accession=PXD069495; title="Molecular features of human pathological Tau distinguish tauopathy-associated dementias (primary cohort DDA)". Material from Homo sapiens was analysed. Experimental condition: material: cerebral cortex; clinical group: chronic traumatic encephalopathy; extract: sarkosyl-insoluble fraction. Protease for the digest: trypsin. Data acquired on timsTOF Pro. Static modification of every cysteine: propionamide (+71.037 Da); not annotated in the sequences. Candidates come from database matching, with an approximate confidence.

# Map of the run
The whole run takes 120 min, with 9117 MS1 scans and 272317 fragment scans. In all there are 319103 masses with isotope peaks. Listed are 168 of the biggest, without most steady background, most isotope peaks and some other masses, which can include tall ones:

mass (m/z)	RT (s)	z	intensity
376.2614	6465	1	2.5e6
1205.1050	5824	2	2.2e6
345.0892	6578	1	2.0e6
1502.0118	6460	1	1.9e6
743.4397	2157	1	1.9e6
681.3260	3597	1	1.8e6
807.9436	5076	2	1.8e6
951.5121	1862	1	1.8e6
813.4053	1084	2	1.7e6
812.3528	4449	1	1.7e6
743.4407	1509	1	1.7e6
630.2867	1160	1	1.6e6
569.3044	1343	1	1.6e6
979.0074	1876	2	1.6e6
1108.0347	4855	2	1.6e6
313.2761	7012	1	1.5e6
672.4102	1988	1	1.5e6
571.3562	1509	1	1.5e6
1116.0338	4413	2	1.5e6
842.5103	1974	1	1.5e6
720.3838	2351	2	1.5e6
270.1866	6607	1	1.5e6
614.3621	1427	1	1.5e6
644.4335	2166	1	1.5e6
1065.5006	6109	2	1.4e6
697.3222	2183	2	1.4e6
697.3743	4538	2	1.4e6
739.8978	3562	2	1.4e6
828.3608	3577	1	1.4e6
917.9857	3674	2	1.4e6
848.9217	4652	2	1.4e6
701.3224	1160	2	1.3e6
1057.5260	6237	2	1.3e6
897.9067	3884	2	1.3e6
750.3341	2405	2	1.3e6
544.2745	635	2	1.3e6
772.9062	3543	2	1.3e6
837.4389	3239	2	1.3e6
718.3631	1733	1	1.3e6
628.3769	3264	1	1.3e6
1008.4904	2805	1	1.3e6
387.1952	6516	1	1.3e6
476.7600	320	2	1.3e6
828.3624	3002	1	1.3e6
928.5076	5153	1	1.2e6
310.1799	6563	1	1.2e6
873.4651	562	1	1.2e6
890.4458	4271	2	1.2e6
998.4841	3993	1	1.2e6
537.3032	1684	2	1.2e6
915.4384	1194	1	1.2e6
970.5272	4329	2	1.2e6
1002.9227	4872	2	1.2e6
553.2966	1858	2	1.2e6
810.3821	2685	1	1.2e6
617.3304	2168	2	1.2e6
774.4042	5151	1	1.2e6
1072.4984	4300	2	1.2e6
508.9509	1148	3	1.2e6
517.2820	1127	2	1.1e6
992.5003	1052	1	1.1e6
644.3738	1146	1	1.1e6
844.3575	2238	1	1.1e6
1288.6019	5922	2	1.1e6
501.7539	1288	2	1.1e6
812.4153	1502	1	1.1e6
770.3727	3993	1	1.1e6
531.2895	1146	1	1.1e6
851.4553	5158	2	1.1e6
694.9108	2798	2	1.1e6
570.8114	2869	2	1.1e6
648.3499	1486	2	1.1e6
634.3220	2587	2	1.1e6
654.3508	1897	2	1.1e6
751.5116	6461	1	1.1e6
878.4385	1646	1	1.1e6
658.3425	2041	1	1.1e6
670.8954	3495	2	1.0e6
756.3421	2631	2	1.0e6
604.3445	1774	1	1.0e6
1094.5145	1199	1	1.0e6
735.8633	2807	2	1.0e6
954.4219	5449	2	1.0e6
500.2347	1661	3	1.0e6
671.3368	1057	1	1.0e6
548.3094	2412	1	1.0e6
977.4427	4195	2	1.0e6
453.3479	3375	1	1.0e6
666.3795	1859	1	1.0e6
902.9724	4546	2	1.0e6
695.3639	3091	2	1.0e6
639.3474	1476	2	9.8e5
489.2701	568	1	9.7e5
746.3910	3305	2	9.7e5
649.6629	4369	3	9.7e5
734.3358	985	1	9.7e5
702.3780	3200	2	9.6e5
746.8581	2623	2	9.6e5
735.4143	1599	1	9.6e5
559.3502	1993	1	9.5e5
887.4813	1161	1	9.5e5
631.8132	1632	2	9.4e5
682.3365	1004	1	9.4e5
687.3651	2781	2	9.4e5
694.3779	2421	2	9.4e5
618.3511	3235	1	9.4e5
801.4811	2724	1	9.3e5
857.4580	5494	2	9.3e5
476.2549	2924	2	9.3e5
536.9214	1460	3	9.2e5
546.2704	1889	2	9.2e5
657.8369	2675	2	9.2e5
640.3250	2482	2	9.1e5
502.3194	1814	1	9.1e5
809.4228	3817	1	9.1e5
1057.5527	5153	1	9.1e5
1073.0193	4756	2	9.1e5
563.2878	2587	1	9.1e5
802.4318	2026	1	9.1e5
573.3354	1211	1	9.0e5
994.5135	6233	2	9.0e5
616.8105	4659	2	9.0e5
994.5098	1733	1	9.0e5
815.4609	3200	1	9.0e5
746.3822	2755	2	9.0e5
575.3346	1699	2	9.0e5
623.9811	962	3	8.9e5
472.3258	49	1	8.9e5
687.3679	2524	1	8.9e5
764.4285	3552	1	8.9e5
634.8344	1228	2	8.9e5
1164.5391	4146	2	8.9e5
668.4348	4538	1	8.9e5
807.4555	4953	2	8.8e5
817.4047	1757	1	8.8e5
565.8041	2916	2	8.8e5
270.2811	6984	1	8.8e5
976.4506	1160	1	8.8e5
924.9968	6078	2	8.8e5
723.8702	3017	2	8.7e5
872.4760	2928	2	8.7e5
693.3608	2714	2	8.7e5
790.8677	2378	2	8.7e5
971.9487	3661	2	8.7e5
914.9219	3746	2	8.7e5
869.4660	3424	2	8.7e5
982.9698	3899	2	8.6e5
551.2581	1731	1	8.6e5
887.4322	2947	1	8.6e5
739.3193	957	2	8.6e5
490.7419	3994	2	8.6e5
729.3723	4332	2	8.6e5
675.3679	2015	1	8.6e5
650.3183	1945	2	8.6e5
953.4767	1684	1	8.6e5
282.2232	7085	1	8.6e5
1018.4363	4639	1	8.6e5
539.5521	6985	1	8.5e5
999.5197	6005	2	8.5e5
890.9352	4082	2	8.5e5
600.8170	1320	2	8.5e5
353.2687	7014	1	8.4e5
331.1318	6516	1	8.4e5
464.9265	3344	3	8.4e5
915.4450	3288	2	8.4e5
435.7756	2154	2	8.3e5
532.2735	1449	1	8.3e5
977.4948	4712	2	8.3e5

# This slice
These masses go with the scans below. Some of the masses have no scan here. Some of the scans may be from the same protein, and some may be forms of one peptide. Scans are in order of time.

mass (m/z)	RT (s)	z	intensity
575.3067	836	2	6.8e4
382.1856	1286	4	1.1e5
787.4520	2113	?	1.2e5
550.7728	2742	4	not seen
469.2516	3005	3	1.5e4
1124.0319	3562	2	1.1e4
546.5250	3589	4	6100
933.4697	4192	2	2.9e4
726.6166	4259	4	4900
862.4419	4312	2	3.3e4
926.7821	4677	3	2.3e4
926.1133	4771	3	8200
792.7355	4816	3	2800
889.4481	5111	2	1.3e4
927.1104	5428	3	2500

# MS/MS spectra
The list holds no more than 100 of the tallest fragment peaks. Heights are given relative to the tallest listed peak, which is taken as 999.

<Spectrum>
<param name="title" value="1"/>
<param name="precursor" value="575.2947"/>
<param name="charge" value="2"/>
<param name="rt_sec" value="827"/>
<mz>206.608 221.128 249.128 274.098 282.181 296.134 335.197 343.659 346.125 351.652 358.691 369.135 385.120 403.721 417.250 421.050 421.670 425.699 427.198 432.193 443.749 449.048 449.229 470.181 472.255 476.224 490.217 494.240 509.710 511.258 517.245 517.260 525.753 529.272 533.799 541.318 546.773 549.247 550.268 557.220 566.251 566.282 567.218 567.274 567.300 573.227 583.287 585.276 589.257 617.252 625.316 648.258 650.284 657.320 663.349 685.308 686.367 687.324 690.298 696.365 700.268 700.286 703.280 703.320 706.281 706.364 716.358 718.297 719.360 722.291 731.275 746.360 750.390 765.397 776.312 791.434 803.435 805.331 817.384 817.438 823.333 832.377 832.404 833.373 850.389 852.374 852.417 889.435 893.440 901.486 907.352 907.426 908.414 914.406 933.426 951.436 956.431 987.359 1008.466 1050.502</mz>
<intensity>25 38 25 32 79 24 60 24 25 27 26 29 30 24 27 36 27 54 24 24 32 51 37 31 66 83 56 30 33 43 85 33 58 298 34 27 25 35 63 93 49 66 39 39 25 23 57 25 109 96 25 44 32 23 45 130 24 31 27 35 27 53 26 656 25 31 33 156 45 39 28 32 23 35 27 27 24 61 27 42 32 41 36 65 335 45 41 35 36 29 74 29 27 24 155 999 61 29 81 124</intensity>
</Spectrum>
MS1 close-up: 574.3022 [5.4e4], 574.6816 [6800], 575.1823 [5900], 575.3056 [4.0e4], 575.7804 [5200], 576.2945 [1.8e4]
Peak assignments:
b_3-H2O	282.181
int GHT	296.134
y_3	335.197
int CGH	369.135
y_7 2+	425.699
int CGHT	470.181
y_4	472.255
y_8 2+	476.224
y_5-H2O	511.258
y_9-NH3 2+	517.245
y_9 2+	525.753
y_5	529.272
prec-H2O 2+	566.282
y_6-H2O	685.308
y_6	703.320
y_7-H2O	832.377
y_7-NH3	833.373
y_7	850.389
y_8-H2O	933.426
y_8	951.436
y_9	1050.502
What it could be: {"VVTFCGHTSK": "99%"}
From: Complement C1q subcomponent subunit C (C1QC, P02747)

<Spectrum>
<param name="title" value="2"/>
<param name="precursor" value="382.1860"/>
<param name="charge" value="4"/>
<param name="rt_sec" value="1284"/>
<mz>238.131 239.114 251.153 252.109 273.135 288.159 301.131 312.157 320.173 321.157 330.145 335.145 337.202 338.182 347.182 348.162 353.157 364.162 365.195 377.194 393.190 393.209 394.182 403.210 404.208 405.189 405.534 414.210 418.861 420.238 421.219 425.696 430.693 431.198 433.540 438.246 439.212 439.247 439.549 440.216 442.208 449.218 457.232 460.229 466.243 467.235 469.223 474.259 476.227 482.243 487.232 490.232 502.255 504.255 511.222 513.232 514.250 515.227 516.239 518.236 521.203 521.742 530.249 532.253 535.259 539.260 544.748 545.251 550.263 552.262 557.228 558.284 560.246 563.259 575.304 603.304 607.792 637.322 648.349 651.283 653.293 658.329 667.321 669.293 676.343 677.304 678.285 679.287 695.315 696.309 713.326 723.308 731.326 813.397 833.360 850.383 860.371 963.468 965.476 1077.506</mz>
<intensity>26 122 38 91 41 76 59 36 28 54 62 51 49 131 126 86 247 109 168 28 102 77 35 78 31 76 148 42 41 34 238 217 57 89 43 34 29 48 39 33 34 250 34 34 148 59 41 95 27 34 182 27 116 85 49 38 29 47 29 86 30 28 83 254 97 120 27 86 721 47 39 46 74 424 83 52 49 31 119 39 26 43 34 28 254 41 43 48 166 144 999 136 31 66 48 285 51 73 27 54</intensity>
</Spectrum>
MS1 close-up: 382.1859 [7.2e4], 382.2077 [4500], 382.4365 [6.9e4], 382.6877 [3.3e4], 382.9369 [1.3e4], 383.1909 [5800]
Peak assignments: -
What it could be: no peptide assigned

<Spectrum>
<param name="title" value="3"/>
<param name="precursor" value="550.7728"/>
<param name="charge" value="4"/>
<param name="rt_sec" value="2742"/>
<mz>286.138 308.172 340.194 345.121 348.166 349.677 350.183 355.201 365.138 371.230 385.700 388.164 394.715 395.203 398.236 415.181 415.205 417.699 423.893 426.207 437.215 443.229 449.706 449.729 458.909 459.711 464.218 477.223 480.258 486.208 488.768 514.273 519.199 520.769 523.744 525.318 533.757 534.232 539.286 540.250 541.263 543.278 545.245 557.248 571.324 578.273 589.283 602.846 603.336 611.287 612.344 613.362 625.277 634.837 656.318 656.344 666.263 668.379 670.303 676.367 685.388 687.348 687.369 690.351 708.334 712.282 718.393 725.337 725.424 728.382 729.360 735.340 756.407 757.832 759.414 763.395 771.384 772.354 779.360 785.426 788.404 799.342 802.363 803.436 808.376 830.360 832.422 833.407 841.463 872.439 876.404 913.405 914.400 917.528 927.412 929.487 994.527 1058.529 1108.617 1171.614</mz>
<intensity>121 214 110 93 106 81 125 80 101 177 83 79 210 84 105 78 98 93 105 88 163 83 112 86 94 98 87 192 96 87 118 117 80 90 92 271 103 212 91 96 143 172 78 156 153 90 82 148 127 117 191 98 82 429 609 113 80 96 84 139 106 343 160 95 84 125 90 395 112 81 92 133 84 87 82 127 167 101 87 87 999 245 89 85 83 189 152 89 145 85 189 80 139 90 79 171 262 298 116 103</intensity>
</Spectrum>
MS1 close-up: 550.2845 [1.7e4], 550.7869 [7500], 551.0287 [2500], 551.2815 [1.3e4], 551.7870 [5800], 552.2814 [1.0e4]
Peak assignments:
b_3	308.172
y_3-NH3	371.230
b_4	395.203
int HSFN	486.208
y_9-H2O 2+	520.769
y_4	525.318
y_5	612.344
y_11 2+	634.837
b_6	656.318
y_6	725.424
a_7	802.363
b_7	830.360
b_8-H2O	913.405
y_8	929.487
y_9-CH4SO	994.527
y_9	1058.529
y_10	1171.614
What it could be: {"VAHSFNCTPIEGM(+15.99)LSHQLK via the M+1 peak": "99%"}
From: Proliferation-associated protein 2G4 (PA2G4, Q9UQ80)

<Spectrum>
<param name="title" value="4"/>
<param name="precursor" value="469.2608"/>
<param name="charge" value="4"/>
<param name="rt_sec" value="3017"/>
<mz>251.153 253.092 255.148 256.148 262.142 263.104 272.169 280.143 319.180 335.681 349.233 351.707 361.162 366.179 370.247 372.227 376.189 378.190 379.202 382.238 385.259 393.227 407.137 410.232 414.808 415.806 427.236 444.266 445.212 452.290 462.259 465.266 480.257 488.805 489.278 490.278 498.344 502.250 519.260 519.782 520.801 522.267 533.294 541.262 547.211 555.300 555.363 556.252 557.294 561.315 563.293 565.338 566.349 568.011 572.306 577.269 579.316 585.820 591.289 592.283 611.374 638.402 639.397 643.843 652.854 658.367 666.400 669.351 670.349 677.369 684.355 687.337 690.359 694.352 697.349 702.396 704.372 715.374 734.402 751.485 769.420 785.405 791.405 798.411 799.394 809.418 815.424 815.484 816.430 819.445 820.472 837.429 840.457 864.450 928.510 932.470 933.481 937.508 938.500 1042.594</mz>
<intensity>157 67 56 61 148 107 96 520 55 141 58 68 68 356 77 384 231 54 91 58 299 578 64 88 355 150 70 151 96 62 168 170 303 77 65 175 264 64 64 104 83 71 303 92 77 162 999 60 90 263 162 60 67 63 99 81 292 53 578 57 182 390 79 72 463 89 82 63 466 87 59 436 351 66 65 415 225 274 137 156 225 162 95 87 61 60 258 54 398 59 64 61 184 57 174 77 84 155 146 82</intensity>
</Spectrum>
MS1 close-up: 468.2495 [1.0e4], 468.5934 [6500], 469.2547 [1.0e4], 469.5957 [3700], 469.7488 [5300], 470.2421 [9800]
Peak assignments: -
What it could be: none found
Several fragments fit a peptide of similar m/z: LHDPQLM(+15.99)GIIPR, charge 3, m/z 469.26; its peaks: b_3 366.179, y_3 385.259, y_5 555.363, b_5 591.289, y_6 702.396, b_6 704.372, y_7 815.484

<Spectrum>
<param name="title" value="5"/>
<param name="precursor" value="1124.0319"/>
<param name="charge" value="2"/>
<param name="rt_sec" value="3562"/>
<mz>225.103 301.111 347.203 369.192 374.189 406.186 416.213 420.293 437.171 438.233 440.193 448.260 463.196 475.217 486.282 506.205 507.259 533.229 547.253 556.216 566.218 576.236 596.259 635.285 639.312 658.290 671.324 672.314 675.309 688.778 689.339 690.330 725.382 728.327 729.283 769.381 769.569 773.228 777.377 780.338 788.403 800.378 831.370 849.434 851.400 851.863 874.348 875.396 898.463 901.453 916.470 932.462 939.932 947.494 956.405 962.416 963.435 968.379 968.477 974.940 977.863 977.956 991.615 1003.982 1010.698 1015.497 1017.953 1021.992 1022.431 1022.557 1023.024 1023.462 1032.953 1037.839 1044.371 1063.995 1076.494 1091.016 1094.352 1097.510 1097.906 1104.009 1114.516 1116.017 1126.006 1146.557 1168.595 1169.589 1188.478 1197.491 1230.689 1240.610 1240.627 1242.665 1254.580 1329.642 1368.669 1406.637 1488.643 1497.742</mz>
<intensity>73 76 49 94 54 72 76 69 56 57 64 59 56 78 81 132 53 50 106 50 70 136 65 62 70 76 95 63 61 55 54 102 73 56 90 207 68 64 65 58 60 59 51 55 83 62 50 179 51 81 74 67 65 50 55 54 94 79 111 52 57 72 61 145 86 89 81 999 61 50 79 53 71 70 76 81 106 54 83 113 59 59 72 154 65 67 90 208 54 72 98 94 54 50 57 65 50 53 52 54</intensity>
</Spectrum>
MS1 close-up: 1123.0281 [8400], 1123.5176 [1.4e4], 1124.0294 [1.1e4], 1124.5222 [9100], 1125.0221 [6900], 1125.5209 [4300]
Peak assignments: -
What it could be: not identified

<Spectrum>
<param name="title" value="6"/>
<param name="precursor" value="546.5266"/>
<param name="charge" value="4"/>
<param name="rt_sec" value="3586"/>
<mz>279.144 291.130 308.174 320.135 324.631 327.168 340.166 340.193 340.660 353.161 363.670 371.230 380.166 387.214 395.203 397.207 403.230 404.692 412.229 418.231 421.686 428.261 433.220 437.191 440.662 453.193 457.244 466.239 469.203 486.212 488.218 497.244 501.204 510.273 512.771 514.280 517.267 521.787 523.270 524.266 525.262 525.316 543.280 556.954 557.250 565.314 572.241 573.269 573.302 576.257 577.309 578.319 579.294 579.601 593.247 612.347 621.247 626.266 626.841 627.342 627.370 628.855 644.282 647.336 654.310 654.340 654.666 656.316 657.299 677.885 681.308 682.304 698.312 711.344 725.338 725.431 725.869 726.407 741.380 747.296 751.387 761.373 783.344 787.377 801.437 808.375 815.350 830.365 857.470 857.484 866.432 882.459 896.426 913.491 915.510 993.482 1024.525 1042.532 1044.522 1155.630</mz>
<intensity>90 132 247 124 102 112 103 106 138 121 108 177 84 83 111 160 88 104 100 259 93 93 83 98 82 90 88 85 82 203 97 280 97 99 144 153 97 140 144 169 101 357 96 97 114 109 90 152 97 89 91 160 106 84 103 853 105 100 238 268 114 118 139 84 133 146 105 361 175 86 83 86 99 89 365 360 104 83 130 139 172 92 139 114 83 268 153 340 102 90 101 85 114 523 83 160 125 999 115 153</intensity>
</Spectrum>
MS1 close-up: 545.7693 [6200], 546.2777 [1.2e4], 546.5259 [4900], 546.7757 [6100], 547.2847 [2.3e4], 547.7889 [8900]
Peak assignments:
b_3	308.174
y_3-NH3	371.230
b_4	395.203
int PIEG	397.207
y_11 3+	418.231
y_8 2+	457.244
int LSHQ	466.239
int HSFN	486.212
y_9-H2O 2+	512.771
b_5-H2O	524.266
y_4	525.316
y_10 2+	578.319
y_5	612.347
y_11 2+	626.841
y_11 2+ isotope	627.342
b_6	656.316
y_6	725.431
b_7	830.365
y_8	913.491
y_9-H2O	1024.525
y_9	1042.532
y_10	1155.630
What it could be: {"VAHSFNCTPIEGMLSHQLK": "99%"}
From: Proliferation-associated protein 2G4 (PA2G4, Q9UQ80)

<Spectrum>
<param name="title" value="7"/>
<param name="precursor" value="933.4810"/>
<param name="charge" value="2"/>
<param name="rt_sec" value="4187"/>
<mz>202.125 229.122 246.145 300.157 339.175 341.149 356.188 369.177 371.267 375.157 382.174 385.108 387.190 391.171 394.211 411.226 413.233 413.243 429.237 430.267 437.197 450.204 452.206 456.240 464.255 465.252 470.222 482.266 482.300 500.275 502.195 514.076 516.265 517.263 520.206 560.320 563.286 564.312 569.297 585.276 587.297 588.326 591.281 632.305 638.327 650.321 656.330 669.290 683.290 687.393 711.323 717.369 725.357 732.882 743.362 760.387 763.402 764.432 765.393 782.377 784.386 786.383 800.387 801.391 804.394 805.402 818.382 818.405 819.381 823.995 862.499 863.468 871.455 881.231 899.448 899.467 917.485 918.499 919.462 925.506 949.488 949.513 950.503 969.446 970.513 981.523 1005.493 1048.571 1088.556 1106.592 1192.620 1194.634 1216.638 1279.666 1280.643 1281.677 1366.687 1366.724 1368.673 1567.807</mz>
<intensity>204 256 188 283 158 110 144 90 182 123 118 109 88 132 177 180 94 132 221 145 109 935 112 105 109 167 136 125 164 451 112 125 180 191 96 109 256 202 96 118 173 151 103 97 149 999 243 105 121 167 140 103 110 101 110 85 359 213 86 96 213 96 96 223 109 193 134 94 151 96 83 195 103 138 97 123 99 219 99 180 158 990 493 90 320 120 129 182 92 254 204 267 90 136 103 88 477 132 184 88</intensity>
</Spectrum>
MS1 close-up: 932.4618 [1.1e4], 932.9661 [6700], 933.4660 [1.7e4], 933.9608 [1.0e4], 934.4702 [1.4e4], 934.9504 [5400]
Peak assignments:
int VEA	300.157
int VEAS	387.190
b_4-H2O	411.226
int LVEA	413.243
b_4	429.237
y_3	450.204
b_5-H2O	482.266
b_5	500.275
y_4	563.286
b_6-H2O	569.297
b_6	587.297
y_5-H2O	632.305
y_5	650.321
b_7-H2O	656.330
b_8-H2O	743.362
y_6	763.402
b_9-H2O	800.387
b_9	818.382
b_10-H2O	899.448
y_8	949.513
y_9	1048.571
y_10-NH3	1088.556
y_11	1192.620
b_13	1216.638
y_12	1279.666
y_13	1366.687
What it could be: {"SLVEASSSGVSVLSLCEK": "99%"}
From: Proliferation-associated protein 2G4 (PA2G4, Q9UQ80)

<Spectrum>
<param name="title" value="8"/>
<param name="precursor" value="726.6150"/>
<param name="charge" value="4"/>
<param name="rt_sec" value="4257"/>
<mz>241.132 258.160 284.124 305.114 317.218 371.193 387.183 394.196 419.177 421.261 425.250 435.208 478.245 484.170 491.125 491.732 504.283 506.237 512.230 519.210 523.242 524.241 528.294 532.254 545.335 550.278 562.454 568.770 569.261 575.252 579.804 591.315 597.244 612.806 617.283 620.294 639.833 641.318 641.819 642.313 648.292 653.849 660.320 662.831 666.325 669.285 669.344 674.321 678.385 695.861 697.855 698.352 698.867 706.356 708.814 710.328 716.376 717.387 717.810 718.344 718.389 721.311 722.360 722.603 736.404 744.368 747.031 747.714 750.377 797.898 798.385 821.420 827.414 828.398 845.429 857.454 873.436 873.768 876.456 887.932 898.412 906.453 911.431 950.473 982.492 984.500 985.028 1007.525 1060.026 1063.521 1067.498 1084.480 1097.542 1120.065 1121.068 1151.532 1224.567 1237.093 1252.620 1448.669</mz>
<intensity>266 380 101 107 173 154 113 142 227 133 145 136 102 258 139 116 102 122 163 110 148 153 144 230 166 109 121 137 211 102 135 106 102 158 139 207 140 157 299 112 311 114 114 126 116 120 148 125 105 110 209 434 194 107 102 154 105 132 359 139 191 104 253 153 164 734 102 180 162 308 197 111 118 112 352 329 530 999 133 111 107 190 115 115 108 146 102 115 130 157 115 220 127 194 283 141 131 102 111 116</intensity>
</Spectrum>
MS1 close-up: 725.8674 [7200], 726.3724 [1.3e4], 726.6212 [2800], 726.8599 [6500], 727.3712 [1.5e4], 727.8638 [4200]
Peak assignments:
a_2	258.160
y_3	317.218
int AEIG	371.193
int PCF	419.177
int CFI	435.208
y_5-NH3	528.294
y_5	545.335
y_11 2+	612.806
y_12 2+	641.318
b_6-NH3	648.292
y_13 2+	697.855
int PCFIIA	716.376
y_7	717.387
prec-NH3 4+	722.360
b_7-H2O	744.368
y_20 3+	747.031
y_15 2+	797.898
y_8-H2O	827.414
y_8-NH3	828.398
y_8	845.429
y_24 3+	873.436
y_24 3+ isotope	873.768
y_25 3+	906.453
y_9	982.492
y_18 2+	984.500
y_20 2+	1120.065
y_22 2+	1252.620
What it could be: {"WVGGQHPCFIIAEIGQNHQGDLDVAK": "99%"}
From: N-acetylneuraminate-9-phosphate synthase (NANS, Q9NR45)

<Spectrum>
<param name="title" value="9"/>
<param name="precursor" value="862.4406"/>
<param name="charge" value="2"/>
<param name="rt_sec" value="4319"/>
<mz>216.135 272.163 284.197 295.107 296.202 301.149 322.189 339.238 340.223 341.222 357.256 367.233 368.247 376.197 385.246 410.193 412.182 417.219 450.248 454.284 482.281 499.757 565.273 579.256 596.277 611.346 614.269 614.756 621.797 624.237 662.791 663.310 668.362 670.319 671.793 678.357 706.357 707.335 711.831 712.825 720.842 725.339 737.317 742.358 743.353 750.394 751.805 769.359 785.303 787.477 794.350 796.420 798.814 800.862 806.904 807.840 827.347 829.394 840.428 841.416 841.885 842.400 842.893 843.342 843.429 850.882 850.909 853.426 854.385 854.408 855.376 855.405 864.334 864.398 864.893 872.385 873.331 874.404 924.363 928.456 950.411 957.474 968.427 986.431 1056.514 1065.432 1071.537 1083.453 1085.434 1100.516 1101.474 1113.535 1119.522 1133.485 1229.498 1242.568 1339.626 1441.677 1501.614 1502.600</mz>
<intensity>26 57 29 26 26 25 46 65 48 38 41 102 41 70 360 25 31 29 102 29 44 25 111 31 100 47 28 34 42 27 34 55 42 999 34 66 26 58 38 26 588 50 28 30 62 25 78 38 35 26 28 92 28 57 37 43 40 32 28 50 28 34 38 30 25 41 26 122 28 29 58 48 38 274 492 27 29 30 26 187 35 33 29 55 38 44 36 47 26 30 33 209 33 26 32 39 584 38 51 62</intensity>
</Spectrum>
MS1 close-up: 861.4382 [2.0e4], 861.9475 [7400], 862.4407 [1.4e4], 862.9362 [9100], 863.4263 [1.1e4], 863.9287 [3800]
Peak assignments: -
What it could be: not identified

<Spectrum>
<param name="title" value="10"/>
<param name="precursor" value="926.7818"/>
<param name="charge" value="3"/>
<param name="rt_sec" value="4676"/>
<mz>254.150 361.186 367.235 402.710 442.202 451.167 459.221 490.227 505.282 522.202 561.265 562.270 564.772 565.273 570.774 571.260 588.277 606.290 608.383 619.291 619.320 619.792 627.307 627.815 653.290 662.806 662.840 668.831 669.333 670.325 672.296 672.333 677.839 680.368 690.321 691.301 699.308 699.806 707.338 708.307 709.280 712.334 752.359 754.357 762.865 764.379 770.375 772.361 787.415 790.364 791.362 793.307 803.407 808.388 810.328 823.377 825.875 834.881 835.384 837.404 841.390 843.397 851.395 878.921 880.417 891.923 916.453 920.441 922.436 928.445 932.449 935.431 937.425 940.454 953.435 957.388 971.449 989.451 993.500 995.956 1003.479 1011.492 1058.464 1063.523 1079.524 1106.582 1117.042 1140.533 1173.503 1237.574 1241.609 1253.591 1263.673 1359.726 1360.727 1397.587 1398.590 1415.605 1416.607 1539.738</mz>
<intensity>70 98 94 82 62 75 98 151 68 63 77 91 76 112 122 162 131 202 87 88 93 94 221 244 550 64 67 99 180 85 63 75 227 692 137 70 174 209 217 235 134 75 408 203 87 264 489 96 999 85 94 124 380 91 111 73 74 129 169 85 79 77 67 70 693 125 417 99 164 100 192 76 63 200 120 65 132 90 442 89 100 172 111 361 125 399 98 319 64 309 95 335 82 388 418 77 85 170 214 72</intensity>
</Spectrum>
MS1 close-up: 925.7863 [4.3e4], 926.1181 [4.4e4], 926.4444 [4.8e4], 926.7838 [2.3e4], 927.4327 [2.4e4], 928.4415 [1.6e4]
Peak assignments:
y_4	505.282
y_10 2+	619.291
y_5	619.320
y_10 2+ isotope	619.792
b_12-NH3 2+	670.325
b_14-NH3 2+	762.865
y_7-NH3	770.375
y_7	787.415
b_7	843.397
y_8	916.453
y_9	1063.523
y_10	1237.574
What it could be: {"AYHEQLTVAEITNACFEPANQMVK": "90%"}
From: Tubulin alpha-1C chain (TUBA1C, Q9BQE3)

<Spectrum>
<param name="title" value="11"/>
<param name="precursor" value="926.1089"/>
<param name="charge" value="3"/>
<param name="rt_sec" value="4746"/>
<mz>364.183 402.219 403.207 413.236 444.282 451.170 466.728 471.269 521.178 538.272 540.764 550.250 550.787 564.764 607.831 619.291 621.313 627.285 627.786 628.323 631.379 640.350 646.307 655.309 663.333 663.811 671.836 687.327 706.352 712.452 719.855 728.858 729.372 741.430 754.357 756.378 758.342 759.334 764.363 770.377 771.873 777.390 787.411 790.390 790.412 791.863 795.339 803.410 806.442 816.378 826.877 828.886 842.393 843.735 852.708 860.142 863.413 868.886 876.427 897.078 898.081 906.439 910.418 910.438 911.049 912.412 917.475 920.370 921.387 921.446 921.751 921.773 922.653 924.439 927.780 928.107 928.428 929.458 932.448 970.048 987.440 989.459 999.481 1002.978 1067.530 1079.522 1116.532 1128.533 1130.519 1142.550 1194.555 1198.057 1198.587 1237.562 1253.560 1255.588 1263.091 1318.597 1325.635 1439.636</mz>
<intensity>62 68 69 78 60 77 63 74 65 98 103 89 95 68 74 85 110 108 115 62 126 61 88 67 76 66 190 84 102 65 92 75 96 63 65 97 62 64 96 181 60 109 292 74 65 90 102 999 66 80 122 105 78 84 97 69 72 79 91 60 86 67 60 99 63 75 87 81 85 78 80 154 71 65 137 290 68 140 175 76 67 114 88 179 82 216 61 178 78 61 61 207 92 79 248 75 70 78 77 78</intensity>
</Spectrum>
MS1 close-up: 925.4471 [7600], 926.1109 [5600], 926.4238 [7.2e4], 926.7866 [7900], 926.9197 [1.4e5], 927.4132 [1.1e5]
Peak assignments:
int VAEI	413.236
y_8 2+	466.728
y_10 2+	627.285
y_10 2+ isotope	627.786
b_11 2+	628.323
y_6	706.352
y_7	803.410
b_8-H2O	924.439
y_8	932.448
b_17 2+	987.440
y_9	1079.522
b_20 2+	1128.533
b_10	1142.550
y_21-NH3 2+	1194.555
y_10	1253.560
y_22-NH3 2+	1263.091
What it could be: {"AYHEQLTVAEIT(-18.01)NACFEPANQM(+15.99)VK": "30%", "AYHEQLT(-18.01)VAEITNACFEPANQM(+15.99)VK": "5%", "something else": "65%"}
Positional isomers that this scan does not fully resolve.
From: Tubulin alpha-1C chain (TUBA1C, Q9BQE3), if the peptide is right

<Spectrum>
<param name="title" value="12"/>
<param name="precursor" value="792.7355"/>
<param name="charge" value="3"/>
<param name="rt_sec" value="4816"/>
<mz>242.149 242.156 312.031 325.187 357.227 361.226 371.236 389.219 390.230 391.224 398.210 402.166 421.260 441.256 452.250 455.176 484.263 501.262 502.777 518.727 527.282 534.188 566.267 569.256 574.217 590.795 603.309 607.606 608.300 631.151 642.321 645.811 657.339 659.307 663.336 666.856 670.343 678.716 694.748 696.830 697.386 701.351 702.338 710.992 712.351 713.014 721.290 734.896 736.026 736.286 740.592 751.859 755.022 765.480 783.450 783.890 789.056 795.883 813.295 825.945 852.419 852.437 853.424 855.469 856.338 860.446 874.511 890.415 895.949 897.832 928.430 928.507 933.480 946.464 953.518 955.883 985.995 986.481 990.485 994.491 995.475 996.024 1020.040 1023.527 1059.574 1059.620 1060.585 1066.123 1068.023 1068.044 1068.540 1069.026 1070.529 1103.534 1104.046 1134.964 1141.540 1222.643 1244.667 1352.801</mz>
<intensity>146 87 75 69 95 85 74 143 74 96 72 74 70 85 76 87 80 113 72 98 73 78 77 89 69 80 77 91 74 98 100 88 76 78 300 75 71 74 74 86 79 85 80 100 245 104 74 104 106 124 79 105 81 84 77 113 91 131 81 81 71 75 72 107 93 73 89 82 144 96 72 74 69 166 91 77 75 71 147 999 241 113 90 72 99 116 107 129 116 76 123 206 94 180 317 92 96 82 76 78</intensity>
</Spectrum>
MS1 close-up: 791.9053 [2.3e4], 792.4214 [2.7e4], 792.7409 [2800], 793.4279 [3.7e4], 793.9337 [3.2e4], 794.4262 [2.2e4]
Peak assignments:
b_3	242.149
b_4	389.219
y_8 2+	501.262
y_11 2+	702.338
y_18 3+	712.351
y_19 3+	736.026
y_12 2+	751.859
y_17-NH3 2+	985.995
y_17 2+	994.491
y_18 2+	1068.023
y_19 2+	1103.534
y_19 2+ isotope	1104.046
What it could be: {"GIAFPTSISVNNCVCHFSPLK": "90%"}
From: Proliferation-associated protein 2G4 (PA2G4, Q9UQ80)

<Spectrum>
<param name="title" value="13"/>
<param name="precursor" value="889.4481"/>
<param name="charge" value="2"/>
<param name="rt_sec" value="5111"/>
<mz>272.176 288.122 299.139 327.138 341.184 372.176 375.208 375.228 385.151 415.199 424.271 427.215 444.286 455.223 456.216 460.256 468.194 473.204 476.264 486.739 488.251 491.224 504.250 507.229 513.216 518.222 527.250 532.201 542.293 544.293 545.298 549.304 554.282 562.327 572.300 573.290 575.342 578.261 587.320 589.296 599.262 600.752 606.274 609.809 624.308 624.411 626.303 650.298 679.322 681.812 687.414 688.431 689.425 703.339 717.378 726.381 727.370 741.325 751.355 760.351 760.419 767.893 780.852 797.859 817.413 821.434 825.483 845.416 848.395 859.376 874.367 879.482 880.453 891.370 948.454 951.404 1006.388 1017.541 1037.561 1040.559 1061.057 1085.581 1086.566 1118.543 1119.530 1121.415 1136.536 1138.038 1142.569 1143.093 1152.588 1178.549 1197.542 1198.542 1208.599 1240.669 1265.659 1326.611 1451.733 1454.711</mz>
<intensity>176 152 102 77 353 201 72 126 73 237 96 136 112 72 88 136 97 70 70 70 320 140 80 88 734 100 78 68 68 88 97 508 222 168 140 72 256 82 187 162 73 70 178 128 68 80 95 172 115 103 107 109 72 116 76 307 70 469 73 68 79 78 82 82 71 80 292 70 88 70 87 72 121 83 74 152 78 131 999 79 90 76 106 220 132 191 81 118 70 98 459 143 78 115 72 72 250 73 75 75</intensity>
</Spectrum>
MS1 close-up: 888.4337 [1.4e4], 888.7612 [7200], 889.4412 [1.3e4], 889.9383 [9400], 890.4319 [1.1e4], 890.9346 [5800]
Peak assignments: -
What it could be: none found

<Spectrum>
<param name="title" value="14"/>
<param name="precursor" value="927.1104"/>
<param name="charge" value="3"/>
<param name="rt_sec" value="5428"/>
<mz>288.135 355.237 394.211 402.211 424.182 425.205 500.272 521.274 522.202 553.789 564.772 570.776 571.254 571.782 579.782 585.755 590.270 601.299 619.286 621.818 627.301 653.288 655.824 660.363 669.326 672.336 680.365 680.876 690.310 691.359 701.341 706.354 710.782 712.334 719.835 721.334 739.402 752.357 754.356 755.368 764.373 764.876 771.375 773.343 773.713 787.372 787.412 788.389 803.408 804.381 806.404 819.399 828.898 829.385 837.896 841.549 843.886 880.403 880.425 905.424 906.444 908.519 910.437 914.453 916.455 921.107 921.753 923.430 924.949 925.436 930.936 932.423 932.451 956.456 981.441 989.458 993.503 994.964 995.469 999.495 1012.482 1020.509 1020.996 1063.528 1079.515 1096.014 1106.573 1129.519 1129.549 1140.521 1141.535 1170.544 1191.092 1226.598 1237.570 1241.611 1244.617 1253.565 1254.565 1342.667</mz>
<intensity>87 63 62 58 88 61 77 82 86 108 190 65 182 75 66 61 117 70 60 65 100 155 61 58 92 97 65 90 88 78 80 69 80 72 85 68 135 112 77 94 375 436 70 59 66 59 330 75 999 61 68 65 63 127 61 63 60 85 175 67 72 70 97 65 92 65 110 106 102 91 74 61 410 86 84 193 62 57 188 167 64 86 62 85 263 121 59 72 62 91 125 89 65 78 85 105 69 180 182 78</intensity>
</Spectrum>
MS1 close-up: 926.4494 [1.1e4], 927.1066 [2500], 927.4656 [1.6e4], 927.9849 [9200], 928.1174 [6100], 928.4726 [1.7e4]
Peak assignments:
y_7 2+	394.211
b_10 2+	571.782
y_10 2+	619.286
y_12 2+	712.334
y_7	787.412
y_14 2+	819.399
y_16-H2O 2+	910.437
y_8	916.455
prec-H2O 3+	921.107
b_16-H2O 2+	923.430
b_8-NH3	925.436
b_16 2+	932.423
y_9	1063.528
b_20-NH3 2+	1129.519
y_10	1237.570
What it could be: {"AYHEQLTVAEITN(+0.98)ACFEPANQMVK": "25%", "AYHEQLTVAEITNACFEPANQMVK via the M+1 peak": "10%", "something else": "65%"}
The 1 Da shift has two readings: isotope or deamidation.
From: Tubulin alpha-1C chain (TUBA1C, Q9BQE3), if the peptide is right

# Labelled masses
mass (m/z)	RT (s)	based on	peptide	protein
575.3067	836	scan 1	VVTFCGHTSK	C1QC
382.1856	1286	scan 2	no label	-
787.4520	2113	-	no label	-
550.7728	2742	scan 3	VAHSFNCTPIEGM(+15.99)LSHQLK via the M+1 peak	PA2G4
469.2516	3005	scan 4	no label	-
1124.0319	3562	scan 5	no label	-
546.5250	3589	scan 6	VAHSFNCTPIEGMLSHQLK	PA2G4
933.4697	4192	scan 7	SLVEASSSGVSVLSLCEK	PA2G4
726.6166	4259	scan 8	WVGGQHPCFIIAEIGQNHQGDLDVAK	NANS
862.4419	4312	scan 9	no label	-
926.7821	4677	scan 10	AYHEQLTVAEITNACFEPANQMVK	TUBA1C
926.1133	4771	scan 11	AYHEQLTVAEIT(-18.01)NACFEPANQM(+15.99)VK (only a guess)	TUBA1C, if the peptide is right
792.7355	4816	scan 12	GIAFPTSISVNNCVCHFSPLK	PA2G4
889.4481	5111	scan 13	no label	-
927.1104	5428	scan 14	AYHEQLTVAEITN(+0.98)ACFEPANQMVK (only a guess)	TUBA1C, if the peptide is right

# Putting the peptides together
- Scans 3, 6, 7 and 12: 3 peptides of Proliferation-associated protein 2G4 (PA2G4, Q9UQ80). These scans cover residues 34-51, 73-93 and 173-191 of its 394 residues.